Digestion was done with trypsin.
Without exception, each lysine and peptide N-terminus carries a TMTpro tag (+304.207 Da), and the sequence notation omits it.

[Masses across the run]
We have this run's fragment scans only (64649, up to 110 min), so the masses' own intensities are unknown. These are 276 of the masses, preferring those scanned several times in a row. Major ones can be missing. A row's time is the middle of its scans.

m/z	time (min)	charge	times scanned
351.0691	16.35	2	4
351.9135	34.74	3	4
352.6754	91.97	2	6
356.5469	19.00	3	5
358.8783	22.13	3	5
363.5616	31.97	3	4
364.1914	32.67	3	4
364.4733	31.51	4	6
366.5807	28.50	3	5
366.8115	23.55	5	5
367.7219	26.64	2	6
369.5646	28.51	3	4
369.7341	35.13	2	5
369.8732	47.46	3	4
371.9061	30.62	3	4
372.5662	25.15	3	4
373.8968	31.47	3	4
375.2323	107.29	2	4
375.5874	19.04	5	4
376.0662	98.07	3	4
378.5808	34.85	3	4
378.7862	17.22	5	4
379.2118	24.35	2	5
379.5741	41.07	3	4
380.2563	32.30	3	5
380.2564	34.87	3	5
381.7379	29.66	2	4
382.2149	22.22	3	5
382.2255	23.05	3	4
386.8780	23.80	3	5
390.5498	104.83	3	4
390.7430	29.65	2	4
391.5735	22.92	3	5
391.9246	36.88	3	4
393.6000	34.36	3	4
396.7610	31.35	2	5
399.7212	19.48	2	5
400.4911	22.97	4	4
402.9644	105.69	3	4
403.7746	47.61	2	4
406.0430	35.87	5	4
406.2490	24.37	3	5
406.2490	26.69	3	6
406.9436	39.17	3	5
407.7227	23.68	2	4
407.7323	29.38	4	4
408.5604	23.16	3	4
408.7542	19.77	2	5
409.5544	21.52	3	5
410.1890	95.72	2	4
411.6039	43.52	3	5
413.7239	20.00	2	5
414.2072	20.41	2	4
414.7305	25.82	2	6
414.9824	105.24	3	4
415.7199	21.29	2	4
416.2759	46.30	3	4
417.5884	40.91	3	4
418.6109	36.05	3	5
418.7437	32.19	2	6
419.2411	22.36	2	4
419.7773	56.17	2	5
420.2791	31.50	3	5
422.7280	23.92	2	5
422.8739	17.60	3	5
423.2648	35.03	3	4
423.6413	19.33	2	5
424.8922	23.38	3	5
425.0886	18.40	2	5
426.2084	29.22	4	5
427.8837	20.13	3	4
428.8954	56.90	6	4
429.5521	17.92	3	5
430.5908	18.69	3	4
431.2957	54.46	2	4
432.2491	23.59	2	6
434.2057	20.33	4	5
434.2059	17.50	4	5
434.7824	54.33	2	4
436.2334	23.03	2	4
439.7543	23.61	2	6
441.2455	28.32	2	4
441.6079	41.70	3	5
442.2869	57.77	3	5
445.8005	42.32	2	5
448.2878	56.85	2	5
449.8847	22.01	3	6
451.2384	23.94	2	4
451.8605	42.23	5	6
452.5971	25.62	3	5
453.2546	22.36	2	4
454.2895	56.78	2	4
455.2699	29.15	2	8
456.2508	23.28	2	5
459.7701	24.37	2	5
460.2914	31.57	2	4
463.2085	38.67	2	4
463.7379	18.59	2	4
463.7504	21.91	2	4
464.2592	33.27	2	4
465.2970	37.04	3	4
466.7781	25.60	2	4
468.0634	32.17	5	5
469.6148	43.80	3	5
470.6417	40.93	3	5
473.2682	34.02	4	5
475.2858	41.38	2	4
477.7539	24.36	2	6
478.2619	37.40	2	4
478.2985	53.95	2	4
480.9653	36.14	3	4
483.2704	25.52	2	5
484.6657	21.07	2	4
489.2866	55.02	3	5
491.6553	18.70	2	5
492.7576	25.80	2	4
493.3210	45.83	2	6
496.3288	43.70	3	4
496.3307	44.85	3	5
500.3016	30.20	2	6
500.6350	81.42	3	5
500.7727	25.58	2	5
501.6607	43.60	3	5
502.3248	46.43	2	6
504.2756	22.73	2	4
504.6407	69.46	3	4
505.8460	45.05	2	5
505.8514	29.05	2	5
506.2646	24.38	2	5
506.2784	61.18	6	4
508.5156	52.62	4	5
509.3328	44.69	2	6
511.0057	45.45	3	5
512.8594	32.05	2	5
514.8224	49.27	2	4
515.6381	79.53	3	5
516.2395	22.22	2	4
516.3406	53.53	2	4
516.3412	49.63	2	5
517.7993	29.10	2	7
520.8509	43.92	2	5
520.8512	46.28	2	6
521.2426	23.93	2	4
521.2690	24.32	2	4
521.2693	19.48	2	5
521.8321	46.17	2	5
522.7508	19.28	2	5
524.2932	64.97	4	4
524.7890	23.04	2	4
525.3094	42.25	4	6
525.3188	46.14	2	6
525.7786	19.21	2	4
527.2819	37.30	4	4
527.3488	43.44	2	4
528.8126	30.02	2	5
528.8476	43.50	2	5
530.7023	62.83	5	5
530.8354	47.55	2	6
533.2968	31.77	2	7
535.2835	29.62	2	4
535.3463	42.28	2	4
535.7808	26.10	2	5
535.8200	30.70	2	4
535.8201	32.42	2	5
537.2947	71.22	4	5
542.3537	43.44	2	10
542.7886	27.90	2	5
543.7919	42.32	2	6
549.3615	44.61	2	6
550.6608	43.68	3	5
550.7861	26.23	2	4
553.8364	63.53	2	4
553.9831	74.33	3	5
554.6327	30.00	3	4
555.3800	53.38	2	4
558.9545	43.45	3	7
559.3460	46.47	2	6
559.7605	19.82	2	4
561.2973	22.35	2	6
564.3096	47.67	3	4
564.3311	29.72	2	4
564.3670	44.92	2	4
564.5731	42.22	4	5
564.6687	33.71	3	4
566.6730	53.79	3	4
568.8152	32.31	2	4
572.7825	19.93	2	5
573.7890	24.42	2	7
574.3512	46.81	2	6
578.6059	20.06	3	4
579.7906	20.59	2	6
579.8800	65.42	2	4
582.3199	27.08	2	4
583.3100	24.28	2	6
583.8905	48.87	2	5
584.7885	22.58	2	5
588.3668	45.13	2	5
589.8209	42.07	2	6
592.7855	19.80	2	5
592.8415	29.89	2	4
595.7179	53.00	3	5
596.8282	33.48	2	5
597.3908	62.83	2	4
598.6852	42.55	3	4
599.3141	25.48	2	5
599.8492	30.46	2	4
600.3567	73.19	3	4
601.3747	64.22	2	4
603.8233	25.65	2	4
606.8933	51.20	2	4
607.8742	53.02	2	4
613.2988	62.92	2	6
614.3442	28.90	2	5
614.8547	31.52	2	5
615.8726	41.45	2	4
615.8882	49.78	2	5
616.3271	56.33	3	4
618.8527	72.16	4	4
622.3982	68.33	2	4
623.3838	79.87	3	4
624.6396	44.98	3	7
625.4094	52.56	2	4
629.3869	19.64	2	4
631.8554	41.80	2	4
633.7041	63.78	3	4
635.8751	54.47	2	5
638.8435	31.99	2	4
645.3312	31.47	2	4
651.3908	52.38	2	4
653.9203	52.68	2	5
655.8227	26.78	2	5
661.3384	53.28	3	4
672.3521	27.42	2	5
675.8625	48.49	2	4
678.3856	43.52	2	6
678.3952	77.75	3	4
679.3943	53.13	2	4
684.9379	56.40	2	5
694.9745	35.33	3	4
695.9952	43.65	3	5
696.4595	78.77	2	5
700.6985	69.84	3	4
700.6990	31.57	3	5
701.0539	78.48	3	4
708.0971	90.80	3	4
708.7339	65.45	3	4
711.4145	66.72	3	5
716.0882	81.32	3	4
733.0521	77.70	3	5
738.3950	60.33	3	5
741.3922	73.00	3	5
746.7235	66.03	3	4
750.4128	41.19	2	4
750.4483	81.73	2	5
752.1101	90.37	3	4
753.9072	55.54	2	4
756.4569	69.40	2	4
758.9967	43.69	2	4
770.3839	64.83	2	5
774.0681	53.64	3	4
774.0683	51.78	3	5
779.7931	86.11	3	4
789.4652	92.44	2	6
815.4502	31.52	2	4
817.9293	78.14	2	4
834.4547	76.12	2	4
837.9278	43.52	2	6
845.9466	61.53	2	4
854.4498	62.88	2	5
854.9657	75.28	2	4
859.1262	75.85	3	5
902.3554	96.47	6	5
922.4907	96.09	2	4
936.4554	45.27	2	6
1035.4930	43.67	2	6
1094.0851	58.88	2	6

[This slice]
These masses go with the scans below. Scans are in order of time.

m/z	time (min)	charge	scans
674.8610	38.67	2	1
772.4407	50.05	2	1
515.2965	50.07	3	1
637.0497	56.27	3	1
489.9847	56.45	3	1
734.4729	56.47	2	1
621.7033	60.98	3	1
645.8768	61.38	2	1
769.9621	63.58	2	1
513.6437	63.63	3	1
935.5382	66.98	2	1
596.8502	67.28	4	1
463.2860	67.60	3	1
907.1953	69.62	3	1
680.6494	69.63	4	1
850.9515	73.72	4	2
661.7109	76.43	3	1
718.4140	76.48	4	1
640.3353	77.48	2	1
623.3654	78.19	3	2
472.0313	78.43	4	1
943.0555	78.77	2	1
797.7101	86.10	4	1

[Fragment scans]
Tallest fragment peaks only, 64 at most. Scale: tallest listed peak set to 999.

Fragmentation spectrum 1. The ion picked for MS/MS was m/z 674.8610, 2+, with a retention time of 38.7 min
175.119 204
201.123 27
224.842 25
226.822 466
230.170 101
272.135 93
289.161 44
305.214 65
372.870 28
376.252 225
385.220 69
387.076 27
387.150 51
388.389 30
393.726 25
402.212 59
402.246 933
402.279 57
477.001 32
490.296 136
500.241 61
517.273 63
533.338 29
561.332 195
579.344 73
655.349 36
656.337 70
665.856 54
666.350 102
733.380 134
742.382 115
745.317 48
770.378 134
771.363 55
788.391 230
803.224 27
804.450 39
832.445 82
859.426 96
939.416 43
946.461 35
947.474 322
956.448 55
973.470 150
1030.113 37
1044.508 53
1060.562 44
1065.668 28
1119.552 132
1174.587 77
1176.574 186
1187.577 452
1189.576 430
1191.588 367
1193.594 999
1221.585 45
Peptide call: ANLVDENNR
Chance of being right: 55%
Peak annotations: 175.119 (y1) | 272.135 (y2-NH3) | 289.161 (y2) | 305.214 (intact tag) | 376.252 (b1) | 490.296 (b2) | 665.856 (parent-H2O²⁺) | 666.350 (parent-NH3²⁺) | 859.426 (y7) | 956.448 (y8-NH3) | 973.470 (y8) | 1060.562 (b7)

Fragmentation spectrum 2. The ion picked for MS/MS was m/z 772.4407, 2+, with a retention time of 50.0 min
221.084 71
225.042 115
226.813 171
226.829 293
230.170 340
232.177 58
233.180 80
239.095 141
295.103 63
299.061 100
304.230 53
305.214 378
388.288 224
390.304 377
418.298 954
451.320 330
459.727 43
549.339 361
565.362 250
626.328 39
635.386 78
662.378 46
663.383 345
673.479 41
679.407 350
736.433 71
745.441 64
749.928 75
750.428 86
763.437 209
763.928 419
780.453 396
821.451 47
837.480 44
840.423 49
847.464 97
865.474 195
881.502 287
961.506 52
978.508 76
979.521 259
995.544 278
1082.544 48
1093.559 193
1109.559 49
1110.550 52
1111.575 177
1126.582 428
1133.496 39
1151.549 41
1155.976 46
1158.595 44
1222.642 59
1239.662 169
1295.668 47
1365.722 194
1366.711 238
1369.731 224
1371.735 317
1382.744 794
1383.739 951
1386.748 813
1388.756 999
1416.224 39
Peptide call: LMNTTNNK
Chance of being right: 99%
Peak annotations: 305.214 (intact tag) | 390.304 (a1) | 418.298 (b1) | 451.320 (y1) | 549.339 (b2) | 565.362 (y2) | 635.386 (a3) | 662.378 (y3-NH3) | 663.383 (b3) | 679.407 (y3) | 763.437 (parent-H2O²⁺) | 763.928 (parent-NH3²⁺) | 780.453 (y4) | 837.480 (a5) | 847.464 (b5-H2O) | 865.474 (b5) | 881.502 (y5) | 961.506 (b6-H2O) | 978.508 (y6-NH3) | 979.521 (b6) | 995.544 (y6) | 1093.559 (b7) | 1109.559 (y7-NH3) | 1126.582 (y7)

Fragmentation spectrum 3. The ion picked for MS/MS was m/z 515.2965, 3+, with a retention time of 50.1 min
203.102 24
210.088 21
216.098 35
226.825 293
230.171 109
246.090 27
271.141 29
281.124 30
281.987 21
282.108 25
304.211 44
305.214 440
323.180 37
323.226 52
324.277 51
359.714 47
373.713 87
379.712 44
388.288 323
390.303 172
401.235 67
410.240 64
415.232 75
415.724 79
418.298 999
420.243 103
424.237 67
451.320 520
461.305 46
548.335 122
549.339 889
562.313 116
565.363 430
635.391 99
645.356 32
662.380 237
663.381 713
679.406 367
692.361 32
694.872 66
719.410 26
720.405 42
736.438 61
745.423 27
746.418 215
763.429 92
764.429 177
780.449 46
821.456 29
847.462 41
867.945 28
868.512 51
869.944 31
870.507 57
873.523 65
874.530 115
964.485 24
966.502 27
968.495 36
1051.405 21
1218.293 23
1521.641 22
The same neutral mass as scan 2, at another charge and at about the same time. The peaks in common include that scan's b1, b2, b3, y1, y2, y3 and y4.
Peptide call: LMNTTNNK
Chance of being right: 99%
Peak annotations: 203.102 (internal TT) | 216.098 (internal NT) | 246.090 (internal MN) | 305.214 (intact tag) | 390.303 (a1) | 418.298 (b1) | 451.320 (y1) | 548.335 (y2-NH3) | 549.339 (b2) | 565.363 (y2) | 635.391 (a3) | 662.380 (y3-NH3) | 663.381 (b3) | 679.406 (y3) | 736.438 (a4) | 746.418 (b4-H2O) | 763.429 (y4-NH3) | 764.429 (b4) | 780.449 (y4) | 847.462 (b5-H2O)

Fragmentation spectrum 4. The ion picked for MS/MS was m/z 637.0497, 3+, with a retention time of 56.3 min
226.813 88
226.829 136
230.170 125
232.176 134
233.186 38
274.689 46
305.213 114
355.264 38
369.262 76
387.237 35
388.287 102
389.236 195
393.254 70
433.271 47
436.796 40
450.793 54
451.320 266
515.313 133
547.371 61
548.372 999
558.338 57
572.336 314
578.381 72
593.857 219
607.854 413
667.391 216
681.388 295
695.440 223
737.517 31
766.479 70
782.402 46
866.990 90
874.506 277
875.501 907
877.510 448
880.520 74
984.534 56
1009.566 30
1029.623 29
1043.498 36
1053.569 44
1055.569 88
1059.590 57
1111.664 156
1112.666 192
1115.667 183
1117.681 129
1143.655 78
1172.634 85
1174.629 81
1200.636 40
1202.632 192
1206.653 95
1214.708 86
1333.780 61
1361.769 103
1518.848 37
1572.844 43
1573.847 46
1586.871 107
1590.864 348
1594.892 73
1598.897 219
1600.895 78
Peptide call: KYENAFPK
Chance of being right: 99%
Peak annotations: 274.689 (y2²⁺) | 305.213 (intact tag) | 369.262 (b1²⁺) | 450.793 (b2²⁺) | 451.320 (y1) | 515.313 (b3²⁺) | 548.372 (y2) | 572.336 (b4²⁺) | 607.854 (b5²⁺) | 681.388 (b6²⁺) | 695.440 (y3) | 737.517 (b1) | 766.479 (y4) | 880.520 (y5) | 1009.566 (y6) | 1029.623 (b3) | 1115.667 (a4) | 1143.655 (b4) | 1172.634 (y7) | 1214.708 (b5) | 1333.780 (a6) | 1361.769 (b6)

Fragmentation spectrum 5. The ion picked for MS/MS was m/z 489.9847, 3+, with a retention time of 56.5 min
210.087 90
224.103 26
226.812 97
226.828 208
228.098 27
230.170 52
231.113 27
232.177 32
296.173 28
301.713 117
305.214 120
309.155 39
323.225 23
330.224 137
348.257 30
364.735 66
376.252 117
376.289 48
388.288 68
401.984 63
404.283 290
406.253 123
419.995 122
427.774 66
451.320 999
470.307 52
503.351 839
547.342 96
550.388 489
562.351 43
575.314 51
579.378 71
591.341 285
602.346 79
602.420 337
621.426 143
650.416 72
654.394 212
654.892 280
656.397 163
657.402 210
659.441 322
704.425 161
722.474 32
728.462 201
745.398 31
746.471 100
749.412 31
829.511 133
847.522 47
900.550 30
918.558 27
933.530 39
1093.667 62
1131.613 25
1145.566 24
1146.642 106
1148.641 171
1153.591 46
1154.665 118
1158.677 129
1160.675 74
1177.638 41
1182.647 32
Peptide call: VVVGSTAVK
Chance of being right: 99%
Peak annotations: 305.214 (intact tag) | 376.289 (a1) | 404.283 (b1) | 451.320 (y1) | 503.351 (b2) | 550.388 (y2) | 602.420 (b3) | 621.426 (y3) | 659.441 (b4) | 722.474 (y4) | 728.462 (b5-H2O) | 746.471 (b5) | 829.511 (b6-H2O) | 847.522 (b6) | 900.550 (b7-H2O) | 918.558 (b7)

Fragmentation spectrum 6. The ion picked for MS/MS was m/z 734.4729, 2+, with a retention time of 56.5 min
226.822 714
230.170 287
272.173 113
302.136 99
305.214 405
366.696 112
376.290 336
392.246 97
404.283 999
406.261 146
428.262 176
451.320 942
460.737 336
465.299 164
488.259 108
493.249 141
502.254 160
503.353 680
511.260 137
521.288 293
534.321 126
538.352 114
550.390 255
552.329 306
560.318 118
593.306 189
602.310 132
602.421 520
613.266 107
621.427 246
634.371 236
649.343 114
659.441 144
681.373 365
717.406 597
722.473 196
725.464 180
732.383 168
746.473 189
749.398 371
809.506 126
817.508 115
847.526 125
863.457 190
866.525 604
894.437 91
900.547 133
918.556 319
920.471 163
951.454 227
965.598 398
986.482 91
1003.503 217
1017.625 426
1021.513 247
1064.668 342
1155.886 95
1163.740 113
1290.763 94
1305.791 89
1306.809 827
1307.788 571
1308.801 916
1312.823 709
The same neutral mass as scan 5, in a different charge state and at about the same time. Shared peaks include that scan's b4, b5, b6, b7, y1, y2, y3 and y4.
Peptide call: VVVGSTAVK
Chance of being right: 99%
Peak annotations: 305.214 (intact tag) | 376.290 (a1) | 404.283 (b1) | 451.320 (y1) | 503.353 (b2) | 550.390 (y2) | 602.421 (b3) | 621.427 (y3) | 659.441 (b4) | 722.473 (y4) | 725.464 (parent-H2O²⁺) | 746.473 (b5) | 809.506 (y5) | 847.526 (b6) | 866.525 (y6) | 900.547 (b7-H2O) | 918.556 (b7) | 965.598 (y7) | 1017.625 (b8) | 1064.668 (y8)

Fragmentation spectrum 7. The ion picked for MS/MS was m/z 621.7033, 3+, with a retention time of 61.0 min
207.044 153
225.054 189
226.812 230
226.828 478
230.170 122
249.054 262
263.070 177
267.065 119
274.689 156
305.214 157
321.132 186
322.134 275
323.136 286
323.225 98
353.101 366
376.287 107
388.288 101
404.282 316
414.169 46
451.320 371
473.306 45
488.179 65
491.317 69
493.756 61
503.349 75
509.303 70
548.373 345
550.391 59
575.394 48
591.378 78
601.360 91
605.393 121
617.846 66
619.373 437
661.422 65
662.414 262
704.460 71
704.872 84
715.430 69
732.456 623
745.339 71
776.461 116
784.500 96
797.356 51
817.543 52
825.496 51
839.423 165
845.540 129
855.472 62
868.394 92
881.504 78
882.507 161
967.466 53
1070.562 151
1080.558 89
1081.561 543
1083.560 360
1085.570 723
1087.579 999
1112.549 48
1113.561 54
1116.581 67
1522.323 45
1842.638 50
Peptide call: VSQLINQNGGPK
Chance of being right: 99%
Peak annotations: 274.689 (y2²⁺) | 305.214 (intact tag) | 376.287 (a1) | 404.282 (b1) | 414.169 (internal NQNG) | 451.320 (y1) | 473.306 (b2-H2O) | 491.317 (b2) | 548.373 (y2) | 591.378 (a3) | 601.360 (b3-H2O) | 605.393 (y3) | 619.373 (b3) | 662.414 (y4) | 704.460 (a4) | 715.430 (b4-NH3) | 732.456 (b4) | 776.461 (y5) | 817.543 (a5) | 845.540 (b5)

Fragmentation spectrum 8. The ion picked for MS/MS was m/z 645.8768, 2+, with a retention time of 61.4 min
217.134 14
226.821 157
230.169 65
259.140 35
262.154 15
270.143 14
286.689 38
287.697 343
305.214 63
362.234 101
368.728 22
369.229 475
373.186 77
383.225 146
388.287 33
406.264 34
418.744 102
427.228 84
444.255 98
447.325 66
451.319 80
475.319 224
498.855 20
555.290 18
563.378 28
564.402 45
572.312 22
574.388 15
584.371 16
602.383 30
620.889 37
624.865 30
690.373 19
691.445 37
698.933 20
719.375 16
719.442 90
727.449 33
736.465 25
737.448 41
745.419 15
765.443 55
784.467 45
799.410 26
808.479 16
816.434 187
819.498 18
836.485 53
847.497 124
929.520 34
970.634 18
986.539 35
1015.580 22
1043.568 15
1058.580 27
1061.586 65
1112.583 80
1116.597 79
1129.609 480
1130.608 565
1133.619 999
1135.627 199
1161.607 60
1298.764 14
Peptide call: GLPFQPATR
Chance of being right: 99%
Peak annotations: 259.140 (y2-NH3) | 305.214 (intact tag) | 362.234 (b1) | 427.228 (y4-NH3) | 444.255 (y4) | 447.325 (a2) | 475.319 (b2) | 555.290 (y5-NH3) | 572.312 (y5) | 691.445 (a4) | 719.375 (y6) | 719.442 (b4) | 799.410 (y7-NH3) | 816.434 (y7) | 819.498 (a5) | 847.497 (b5) | 929.520 (y8) | 1015.580 (b7)

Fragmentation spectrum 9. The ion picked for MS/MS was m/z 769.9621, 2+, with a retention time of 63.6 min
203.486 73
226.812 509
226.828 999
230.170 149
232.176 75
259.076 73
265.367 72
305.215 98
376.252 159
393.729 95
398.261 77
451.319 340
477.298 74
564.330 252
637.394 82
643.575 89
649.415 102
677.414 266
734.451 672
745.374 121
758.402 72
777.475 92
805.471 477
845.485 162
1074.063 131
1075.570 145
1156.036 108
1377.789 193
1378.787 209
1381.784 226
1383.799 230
Peptide call: ATSIQPWK
Chance of being right: 99%
Peak annotations: 305.215 (intact tag) | 376.252 (b1) | 451.319 (y1) | 477.298 (b2) | 564.330 (b3) | 637.394 (y2) | 649.415 (a4) | 677.414 (b4) | 734.451 (y3) | 777.475 (a5) | 805.471 (b5) | 845.485 (y4-NH3)

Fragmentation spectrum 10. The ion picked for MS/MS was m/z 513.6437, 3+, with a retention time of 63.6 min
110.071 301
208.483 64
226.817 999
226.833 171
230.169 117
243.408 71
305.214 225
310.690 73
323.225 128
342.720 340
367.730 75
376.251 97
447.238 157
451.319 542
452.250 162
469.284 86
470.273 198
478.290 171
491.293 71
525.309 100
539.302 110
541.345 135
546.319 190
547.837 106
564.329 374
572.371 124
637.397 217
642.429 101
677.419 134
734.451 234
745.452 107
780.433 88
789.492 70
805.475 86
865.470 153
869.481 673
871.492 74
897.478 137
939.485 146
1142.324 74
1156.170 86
Same neutral mass as scan 9, at another charge and at about the same time. The peaks in common include that scan's b1, b3, b4, b5, y1, y2 and y3.
Peptide call: ATSIQPWK
Chance of being right: 99%
Peak annotations: 305.214 (intact tag) | 310.690 (y2-NH3²⁺) | 367.730 (y3²⁺) | 376.251 (b1) | 451.319 (y1) | 546.319 (b3-H2O) | 564.329 (b3) | 637.397 (y2) | 677.419 (b4) | 734.451 (y3) | 805.475 (b5)

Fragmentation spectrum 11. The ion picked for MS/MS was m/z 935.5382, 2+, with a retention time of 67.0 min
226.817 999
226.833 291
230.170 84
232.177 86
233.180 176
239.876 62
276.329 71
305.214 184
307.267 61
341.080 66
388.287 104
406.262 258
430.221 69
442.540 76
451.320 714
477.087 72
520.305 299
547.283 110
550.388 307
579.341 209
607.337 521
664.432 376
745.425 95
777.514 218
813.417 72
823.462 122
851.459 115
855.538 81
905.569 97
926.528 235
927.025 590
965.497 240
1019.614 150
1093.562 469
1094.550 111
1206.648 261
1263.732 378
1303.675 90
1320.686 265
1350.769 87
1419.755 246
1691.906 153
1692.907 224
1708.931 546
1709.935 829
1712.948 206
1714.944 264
Peptide call: TNSPFNQLNVK
Chance of being right: 99%
Peak annotations: 305.214 (intact tag) | 406.262 (b1) | 451.320 (y1) | 520.305 (b2) | 550.388 (y2) | 579.341 (a3) | 607.337 (b3) | 664.432 (y3) | 777.514 (y4) | 823.462 (a5) | 851.459 (b5) | 905.569 (y5) | 926.528 (parent-H2O²⁺) | 927.025 (parent-NH3²⁺) | 965.497 (b6) | 1019.614 (y6) | 1093.562 (b7) | 1206.648 (b8) | 1263.732 (y8) | 1320.686 (b9) | 1350.769 (y9) | 1419.755 (b10)

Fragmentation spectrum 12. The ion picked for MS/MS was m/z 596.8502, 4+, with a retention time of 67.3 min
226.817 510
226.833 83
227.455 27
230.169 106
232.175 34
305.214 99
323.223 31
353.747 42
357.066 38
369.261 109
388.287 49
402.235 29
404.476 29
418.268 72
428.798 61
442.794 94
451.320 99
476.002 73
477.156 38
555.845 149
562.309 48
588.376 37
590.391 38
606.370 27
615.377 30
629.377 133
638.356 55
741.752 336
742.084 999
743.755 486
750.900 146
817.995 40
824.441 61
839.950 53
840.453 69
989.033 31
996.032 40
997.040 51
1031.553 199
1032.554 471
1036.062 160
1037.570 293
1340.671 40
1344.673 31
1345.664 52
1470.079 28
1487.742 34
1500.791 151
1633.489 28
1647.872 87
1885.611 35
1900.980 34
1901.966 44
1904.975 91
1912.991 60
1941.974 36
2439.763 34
Peptide call: KFPEFYEEVKR
Chance of being right: 99%
Peak annotations: 305.214 (intact tag) | 353.747 (y3²⁺) | 369.261 (b1²⁺) | 418.268 (y4²⁺) | 442.794 (b2²⁺) | 555.845 (b4²⁺) | 590.391 (y2-NH3) | 629.377 (b5²⁺) | 750.900 (y9²⁺) | 824.441 (y10²⁺) | 839.950 (b8²⁺) | 840.453 (b8²⁺ isotope) | 1500.791 (y9) | 1647.872 (y10)

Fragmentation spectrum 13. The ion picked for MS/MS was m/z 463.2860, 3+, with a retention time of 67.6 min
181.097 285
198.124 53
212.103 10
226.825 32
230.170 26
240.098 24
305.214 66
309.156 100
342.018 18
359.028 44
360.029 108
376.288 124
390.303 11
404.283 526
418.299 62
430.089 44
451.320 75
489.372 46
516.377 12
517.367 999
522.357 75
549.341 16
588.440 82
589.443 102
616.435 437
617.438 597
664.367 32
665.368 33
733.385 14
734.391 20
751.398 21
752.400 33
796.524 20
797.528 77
Peptide call: LVFDGTK
Chance of being right: 80%
Peak annotations: 305.214 (intact tag) | 390.303 (a1) | 418.299 (b1) | 451.320 (y1) | 489.372 (a2) | 517.367 (b2)

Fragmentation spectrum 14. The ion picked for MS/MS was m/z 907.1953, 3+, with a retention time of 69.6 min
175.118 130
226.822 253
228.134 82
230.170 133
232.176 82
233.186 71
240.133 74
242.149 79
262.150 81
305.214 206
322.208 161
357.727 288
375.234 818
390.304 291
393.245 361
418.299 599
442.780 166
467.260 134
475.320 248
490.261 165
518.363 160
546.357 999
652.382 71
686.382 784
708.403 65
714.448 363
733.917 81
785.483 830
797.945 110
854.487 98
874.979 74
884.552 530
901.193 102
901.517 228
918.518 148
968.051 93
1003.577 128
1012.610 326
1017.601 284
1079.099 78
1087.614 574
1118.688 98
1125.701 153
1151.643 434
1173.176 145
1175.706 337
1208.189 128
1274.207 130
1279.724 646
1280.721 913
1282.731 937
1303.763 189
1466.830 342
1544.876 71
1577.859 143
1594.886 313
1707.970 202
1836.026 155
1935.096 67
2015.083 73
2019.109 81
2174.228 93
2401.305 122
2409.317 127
Peptide call: IGAPAAVQIQYQGKPVDLSR
Chance of being right: 99%
Peak annotations: 175.118 (y1) | 228.134 (internal VQ) | 240.133 (internal APA) | 242.149 (internal QI) | 262.150 (y2) | 305.214 (intact tag) | 375.234 (y3) | 390.304 (a1) | 418.299 (b1) | 467.260 (internal PAAVQ) | 475.320 (b2) | 490.261 (y4) | 518.363 (a3) | 546.357 (b3) | 652.382 (y9²⁺) | 686.382 (y6) | 714.448 (b5) | 733.917 (y10²⁺) | 785.483 (b6) | 797.945 (y11²⁺) | 854.487 (y12²⁺) | 884.552 (b7) | 901.193 (parent-H2O³⁺) | 901.517 (parent-NH3³⁺) | 918.518 (y13²⁺) | 968.051 (y14²⁺) | 1003.577 (y15²⁺) | 1012.610 (b8) | 1017.601 (b14²⁺) | 1079.099 (y17-NH3²⁺) | 1087.614 (y17²⁺) | 1118.688 (y7) | 1125.701 (b9) | 1151.643 (y19²⁺) | 1173.176 (b17²⁺) | 1175.706 (y8) | 1303.763 (y9) | 1466.830 (y10) | 1544.876 (b12) | 1577.859 (y11-NH3) | 1594.886 (y11) | 1707.970 (y12) | 1836.026 (y13) | 1935.096 (y14) | 2174.228 (y17)

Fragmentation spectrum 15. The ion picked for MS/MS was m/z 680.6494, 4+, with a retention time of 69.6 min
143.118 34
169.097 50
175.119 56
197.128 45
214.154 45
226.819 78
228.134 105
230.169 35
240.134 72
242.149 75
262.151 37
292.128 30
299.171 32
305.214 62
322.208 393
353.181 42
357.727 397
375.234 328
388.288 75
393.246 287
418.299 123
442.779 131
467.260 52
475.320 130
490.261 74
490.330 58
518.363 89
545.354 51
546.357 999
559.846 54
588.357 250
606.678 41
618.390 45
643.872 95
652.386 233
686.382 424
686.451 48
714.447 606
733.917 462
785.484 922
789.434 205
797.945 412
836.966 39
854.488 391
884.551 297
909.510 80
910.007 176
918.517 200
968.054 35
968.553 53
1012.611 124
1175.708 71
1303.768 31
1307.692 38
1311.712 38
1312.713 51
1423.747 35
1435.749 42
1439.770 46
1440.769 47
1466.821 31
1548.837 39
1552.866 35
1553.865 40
Same neutral mass as scan 14, in a different charge state and at about the same time. Recurring here: that scan's y9, y9²⁺, y10, y10²⁺, y11²⁺, y12²⁺, y13²⁺ and y14²⁺.
Peptide call: IGAPAAVQIQYQGKPVDLSR
Chance of being right: 99%
Peak annotations: 169.097 (internal AP) | 175.119 (y1) | 197.128 (internal PV) | 214.154 (internal QI-CO) | 228.134 (internal VQ) | 240.134 (internal APA) | 242.149 (internal QI) | 262.151 (y2) | 292.128 (internal QY) | 299.171 (internal AVQ) | 305.214 (intact tag) | 375.234 (y3) | 418.299 (b1) | 467.260 (internal PAAVQ) | 475.320 (b2) | 490.261 (y4) | 490.330 (internal GK) | 518.363 (a3) | 546.357 (b3) | 559.846 (y7²⁺) | 588.357 (y8²⁺) | 618.390 (internal QGK) | 643.872 (y9-NH3²⁺) | 652.386 (y9²⁺) | 686.382 (y6) | 686.451 (a5) | 714.447 (b5) | 733.917 (y10²⁺) | 785.484 (b6) | 789.434 (y11-NH3²⁺) | 797.945 (y11²⁺) | 854.488 (y12²⁺) | 884.551 (b7) | 909.510 (y13-H2O²⁺) | 910.007 (y13-NH3²⁺) | 918.517 (y13²⁺) | 968.054 (y14²⁺) | 968.553 (y14²⁺ isotope) | 1012.611 (b8) | 1175.708 (y8) | 1303.768 (y9) | 1466.821 (y10)

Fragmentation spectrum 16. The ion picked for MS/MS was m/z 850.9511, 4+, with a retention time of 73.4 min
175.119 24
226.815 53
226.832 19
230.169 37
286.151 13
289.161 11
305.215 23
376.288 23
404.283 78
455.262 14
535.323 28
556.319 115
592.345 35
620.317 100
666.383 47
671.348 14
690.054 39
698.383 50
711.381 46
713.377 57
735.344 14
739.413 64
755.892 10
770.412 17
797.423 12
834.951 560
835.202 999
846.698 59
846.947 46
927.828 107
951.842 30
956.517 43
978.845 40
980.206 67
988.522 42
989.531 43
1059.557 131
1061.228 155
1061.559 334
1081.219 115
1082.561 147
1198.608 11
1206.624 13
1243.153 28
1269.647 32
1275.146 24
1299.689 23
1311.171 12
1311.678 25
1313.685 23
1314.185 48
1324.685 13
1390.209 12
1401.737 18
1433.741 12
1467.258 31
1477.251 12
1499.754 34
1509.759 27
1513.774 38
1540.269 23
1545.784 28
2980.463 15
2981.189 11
Peptide call: VMGFIGGTSDRPAPISDKEVDAIM[+15.9949]NR
Chance of being right: 99%
Peak annotations: 175.119 (y1) | 289.161 (y2) | 305.215 (intact tag) | 376.288 (a1) | 404.283 (b1) | 535.323 (b2) | 556.319 (y5-CH4SO) | 592.345 (b3) | 620.317 (y5) | 666.383 (y9-CH4SO²⁺) | 671.348 (y6-CH4SO) | 698.383 (y9²⁺) | 711.381 (y16³⁺) | 713.377 (b11²⁺) | 735.344 (y6) | 739.413 (b4) | 755.892 (y10²⁺) | 770.412 (y7-CH4SO) | 797.423 (b13²⁺) | 834.951 (parent-CH4SO⁴⁺) | 835.202 (parent-CH4SO⁴⁺ isotope) | 846.698 (parent-NH3⁴⁺) | 846.947 (y12-H2O²⁺) | 927.828 (b21³⁺) | 988.522 (y15²⁺) | 1243.153 (y21-CH4SO²⁺) | 1269.647 (b10) | 1275.146 (y21²⁺) | 1401.737 (y24-CH4SO²⁺) | 1433.741 (y24²⁺) | 2980.463 (y25-NH3)

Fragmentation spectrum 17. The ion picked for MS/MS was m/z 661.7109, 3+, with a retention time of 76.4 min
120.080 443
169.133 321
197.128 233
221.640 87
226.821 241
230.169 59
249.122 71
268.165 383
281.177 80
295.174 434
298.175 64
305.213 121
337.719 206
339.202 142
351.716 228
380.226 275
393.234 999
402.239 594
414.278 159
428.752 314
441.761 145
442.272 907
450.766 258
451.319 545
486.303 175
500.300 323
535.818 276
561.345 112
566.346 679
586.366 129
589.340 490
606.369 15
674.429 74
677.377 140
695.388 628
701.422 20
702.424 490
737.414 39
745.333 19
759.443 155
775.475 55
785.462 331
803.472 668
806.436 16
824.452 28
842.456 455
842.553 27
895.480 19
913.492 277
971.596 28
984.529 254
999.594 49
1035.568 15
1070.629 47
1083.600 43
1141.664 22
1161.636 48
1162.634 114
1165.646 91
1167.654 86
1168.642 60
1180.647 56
Peptide call: HFLTPVAAFEDK
Chance of being right: 99%
Peak annotations: 120.080 (imm. F) | 169.133 (internal PV-CO) | 197.128 (internal PV) | 221.640 (b1²⁺) | 268.165 (internal PVA) | 295.174 (b2²⁺) | 298.175 (internal TPV) | 305.213 (intact tag) | 339.202 (internal PVAA) | 351.716 (b3²⁺) | 393.234 (b4-H2O²⁺) | 402.239 (b4²⁺) | 414.278 (a1) | 441.761 (b5-H2O²⁺) | 442.272 (b1) | 450.766 (b5²⁺) | 451.319 (y1) | 500.300 (b6²⁺) | 535.818 (b7²⁺) | 561.345 (a2) | 566.346 (y2) | 589.340 (b2) | 674.429 (a3) | 677.377 (y3-H2O) | 695.388 (y3) | 702.424 (b3) | 775.475 (a4) | 785.462 (b4-H2O) | 803.472 (b4) | 824.452 (y4-H2O) | 842.456 (y4) | 895.480 (y5-H2O) | 913.492 (y5) | 971.596 (a6) | 984.529 (y6) | 999.594 (b6) | 1070.629 (b7) | 1083.600 (y7) | 1141.664 (b8) | 1162.634 (y8-H2O) | 1180.647 (y8)

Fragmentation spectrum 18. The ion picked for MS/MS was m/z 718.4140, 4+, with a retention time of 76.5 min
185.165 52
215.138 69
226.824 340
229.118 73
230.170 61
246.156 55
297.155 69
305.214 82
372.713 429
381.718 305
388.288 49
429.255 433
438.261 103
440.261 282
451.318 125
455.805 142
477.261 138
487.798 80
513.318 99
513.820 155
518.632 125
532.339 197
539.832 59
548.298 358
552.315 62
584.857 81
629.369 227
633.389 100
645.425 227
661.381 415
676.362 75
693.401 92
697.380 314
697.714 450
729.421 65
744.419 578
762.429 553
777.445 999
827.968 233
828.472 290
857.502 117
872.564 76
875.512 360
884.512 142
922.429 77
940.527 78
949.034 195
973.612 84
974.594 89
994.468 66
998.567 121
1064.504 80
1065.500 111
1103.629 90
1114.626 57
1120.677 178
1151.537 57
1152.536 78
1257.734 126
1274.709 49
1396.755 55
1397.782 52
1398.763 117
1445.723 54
Peptide call: GDALTLVELTPAQHFTKPPAR
Chance of being right: 99%
Peak annotations: 215.138 (internal LT) | 229.118 (internal VE) | 246.156 (y2) | 297.155 (internal PAQ) | 305.214 (intact tag) | 440.261 (y4) | 477.261 (b2) | 518.632 (y11³⁺) | 548.298 (b3) | 552.315 (y12³⁺) | 629.369 (y8²⁺) | 633.389 (a4) | 661.381 (b4) | 693.401 (y9²⁺) | 744.419 (b5-H2O) | 762.429 (b5) | 777.445 (y11²⁺) | 827.968 (y12²⁺) | 828.472 (y12²⁺ isotope) | 857.502 (b6-H2O) | 872.564 (y5) | 875.512 (b6) | 884.512 (y13²⁺) | 949.034 (y14²⁺) | 973.612 (y6) | 998.567 (y15²⁺) | 1103.629 (b8) | 1120.677 (y7) | 1257.734 (y8)

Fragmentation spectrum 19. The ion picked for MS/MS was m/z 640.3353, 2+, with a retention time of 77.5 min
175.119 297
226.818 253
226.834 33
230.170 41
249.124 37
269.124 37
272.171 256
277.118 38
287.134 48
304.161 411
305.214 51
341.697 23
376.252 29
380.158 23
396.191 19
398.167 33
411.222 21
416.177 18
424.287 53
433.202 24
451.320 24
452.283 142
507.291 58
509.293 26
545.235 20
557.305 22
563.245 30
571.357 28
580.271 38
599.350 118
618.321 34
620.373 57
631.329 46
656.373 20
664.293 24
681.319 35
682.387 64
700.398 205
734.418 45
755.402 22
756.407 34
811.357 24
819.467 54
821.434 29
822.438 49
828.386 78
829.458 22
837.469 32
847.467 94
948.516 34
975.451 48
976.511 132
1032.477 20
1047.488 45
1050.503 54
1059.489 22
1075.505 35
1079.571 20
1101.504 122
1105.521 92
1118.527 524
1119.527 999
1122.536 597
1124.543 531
Peptide call: FFTFEER
Chance of being right: 99%
Peak annotations: 175.119 (y1) | 287.134 (y2-NH3) | 304.161 (y2) | 305.214 (intact tag) | 396.191 (internal FTF) | 416.177 (y3-NH3) | 424.287 (a1) | 433.202 (y3) | 452.283 (b1) | 563.245 (y4-NH3) | 571.357 (a2) | 580.271 (y4) | 599.350 (b2) | 631.329 (parent-H2O²⁺) | 664.293 (y5-NH3) | 681.319 (y5) | 682.387 (b3-H2O) | 700.398 (b3) | 811.357 (y6-NH3) | 819.467 (a4) | 828.386 (y6) | 829.458 (b4-H2O) | 847.467 (b4) | 948.516 (a5) | 976.511 (b5)

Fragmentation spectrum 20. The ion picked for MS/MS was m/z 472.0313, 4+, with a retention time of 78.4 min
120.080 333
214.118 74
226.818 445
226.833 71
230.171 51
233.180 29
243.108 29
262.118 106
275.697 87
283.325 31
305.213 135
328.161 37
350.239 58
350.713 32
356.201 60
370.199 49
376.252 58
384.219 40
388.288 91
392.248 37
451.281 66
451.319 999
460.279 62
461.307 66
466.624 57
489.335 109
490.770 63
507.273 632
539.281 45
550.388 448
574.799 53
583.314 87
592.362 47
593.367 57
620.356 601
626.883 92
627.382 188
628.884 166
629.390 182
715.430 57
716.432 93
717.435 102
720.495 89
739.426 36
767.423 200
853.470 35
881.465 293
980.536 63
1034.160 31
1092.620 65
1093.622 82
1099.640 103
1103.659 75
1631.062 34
Peptide call: SDLFNVNAGIVK
Chance of being right: 99%
Peak annotations: 120.080 (imm. F) | 214.118 (internal NV) | 243.108 (internal NAG) | 262.118 (internal FN) | 275.697 (y2²⁺) | 305.213 (intact tag) | 328.161 (internal NVN) | 392.248 (b1) | 451.319 (y1) | 507.273 (b2) | 550.388 (y2) | 592.362 (a3) | 620.356 (b3) | 720.495 (y4) | 739.426 (a4) | 767.423 (b4) | 853.470 (a5) | 881.465 (b5) | 980.536 (b6)

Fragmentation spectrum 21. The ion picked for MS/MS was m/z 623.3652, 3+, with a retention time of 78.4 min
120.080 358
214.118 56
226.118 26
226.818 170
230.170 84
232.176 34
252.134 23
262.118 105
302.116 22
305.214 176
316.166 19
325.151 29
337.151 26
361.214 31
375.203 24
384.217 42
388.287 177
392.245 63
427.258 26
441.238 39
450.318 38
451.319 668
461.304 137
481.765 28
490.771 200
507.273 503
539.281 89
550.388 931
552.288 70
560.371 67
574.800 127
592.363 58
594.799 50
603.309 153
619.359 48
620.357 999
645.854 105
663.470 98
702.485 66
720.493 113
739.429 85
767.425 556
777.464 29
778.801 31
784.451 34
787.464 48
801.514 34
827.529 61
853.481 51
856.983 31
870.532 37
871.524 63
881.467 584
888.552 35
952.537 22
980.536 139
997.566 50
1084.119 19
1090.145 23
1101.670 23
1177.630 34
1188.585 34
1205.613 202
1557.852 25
Compared with scan 20, the neutral mass is about 17.02 Da lighter. The peaks in common include scan 20's b2, b3, b4, b5, b6, y1, y2 and y4.
Peptide call: SDLFNVN[-17.0265]AGIVK
Chance of being right: 75%
Peak annotations: 120.080 (imm. F) | 214.118 (internal NV) | 262.118 (internal FN) | 305.214 (intact tag) | 325.151 (internal VN[-17.0265]AG) | 375.203 (internal LFN) | 392.245 (b1) | 451.319 (y1) | 507.273 (b2) | 550.388 (y2) | 592.363 (a3) | 620.357 (b3) | 663.470 (y3) | 702.485 (y4-H2O) | 720.493 (y4) | 739.429 (a4) | 767.425 (b4) | 871.524 (y6-NH3) | 881.467 (b5) | 888.552 (y6) | 952.537 (a6) | 980.536 (b6) | 1188.585 (b9-NH3) | 1205.613 (b9)

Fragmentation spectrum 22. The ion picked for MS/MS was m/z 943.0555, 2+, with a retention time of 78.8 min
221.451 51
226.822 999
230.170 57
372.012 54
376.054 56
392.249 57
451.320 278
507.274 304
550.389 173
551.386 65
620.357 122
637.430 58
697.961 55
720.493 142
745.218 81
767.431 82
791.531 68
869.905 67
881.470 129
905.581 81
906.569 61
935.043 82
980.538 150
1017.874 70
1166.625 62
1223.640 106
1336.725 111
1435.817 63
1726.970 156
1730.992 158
Same neutral mass as scan 20, in a different charge state and at about the same time. Shared peaks include scan 20's b2, b3, b4, b5, b6, y1, y2 and y4.
Peptide call: SDLFNVNAGIVK
Chance of being right: 99%
Peak annotations: 392.249 (b1) | 451.320 (y1) | 507.274 (b2) | 550.389 (y2) | 620.357 (b3) | 720.493 (y4) | 767.431 (b4) | 791.531 (y5) | 881.470 (b5) | 905.581 (y6) | 980.538 (b6)

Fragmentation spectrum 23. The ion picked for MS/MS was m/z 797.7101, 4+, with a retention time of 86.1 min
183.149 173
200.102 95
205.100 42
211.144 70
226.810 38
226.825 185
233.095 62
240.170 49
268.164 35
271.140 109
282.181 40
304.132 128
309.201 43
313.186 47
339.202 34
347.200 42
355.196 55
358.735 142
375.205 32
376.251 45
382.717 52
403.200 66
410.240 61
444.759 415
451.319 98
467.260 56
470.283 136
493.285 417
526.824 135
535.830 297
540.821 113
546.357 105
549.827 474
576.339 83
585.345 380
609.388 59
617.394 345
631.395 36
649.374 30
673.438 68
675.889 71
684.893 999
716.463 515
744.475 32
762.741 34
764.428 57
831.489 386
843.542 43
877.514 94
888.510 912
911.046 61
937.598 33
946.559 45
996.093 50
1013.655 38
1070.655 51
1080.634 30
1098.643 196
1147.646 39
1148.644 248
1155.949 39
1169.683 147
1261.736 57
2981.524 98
Peptide call: no confident match

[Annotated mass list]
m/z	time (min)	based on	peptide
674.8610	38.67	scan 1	ANLVDENNR (uncertain)
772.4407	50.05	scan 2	LMNTTNNK
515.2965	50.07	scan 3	LMNTTNNK
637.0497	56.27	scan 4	KYENAFPK
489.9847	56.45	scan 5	VVVGSTAVK
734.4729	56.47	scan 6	VVVGSTAVK
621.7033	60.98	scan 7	VSQLINQNGGPK
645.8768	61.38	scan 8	GLPFQPATR
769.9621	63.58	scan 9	ATSIQPWK
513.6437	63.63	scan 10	ATSIQPWK
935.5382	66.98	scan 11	TNSPFNQLNVK
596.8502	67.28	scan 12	KFPEFYEEVKR
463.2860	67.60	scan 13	LVFDGTK (uncertain)
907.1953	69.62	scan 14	IGAPAAVQIQYQGKPVDLSR
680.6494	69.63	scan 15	IGAPAAVQIQYQGKPVDLSR
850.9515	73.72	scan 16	VMGFIGGTSDRPAPISDKEVDAIM[+15.9949]NR
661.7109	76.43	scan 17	HFLTPVAAFEDK
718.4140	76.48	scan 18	GDALTLVELTPAQHFTKPPAR
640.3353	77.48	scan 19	FFTFEER
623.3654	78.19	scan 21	SDLFNVN[-17.0265]AGIVK (uncertain)
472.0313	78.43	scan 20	SDLFNVNAGIVK
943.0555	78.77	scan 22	SDLFNVNAGIVK
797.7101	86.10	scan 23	no label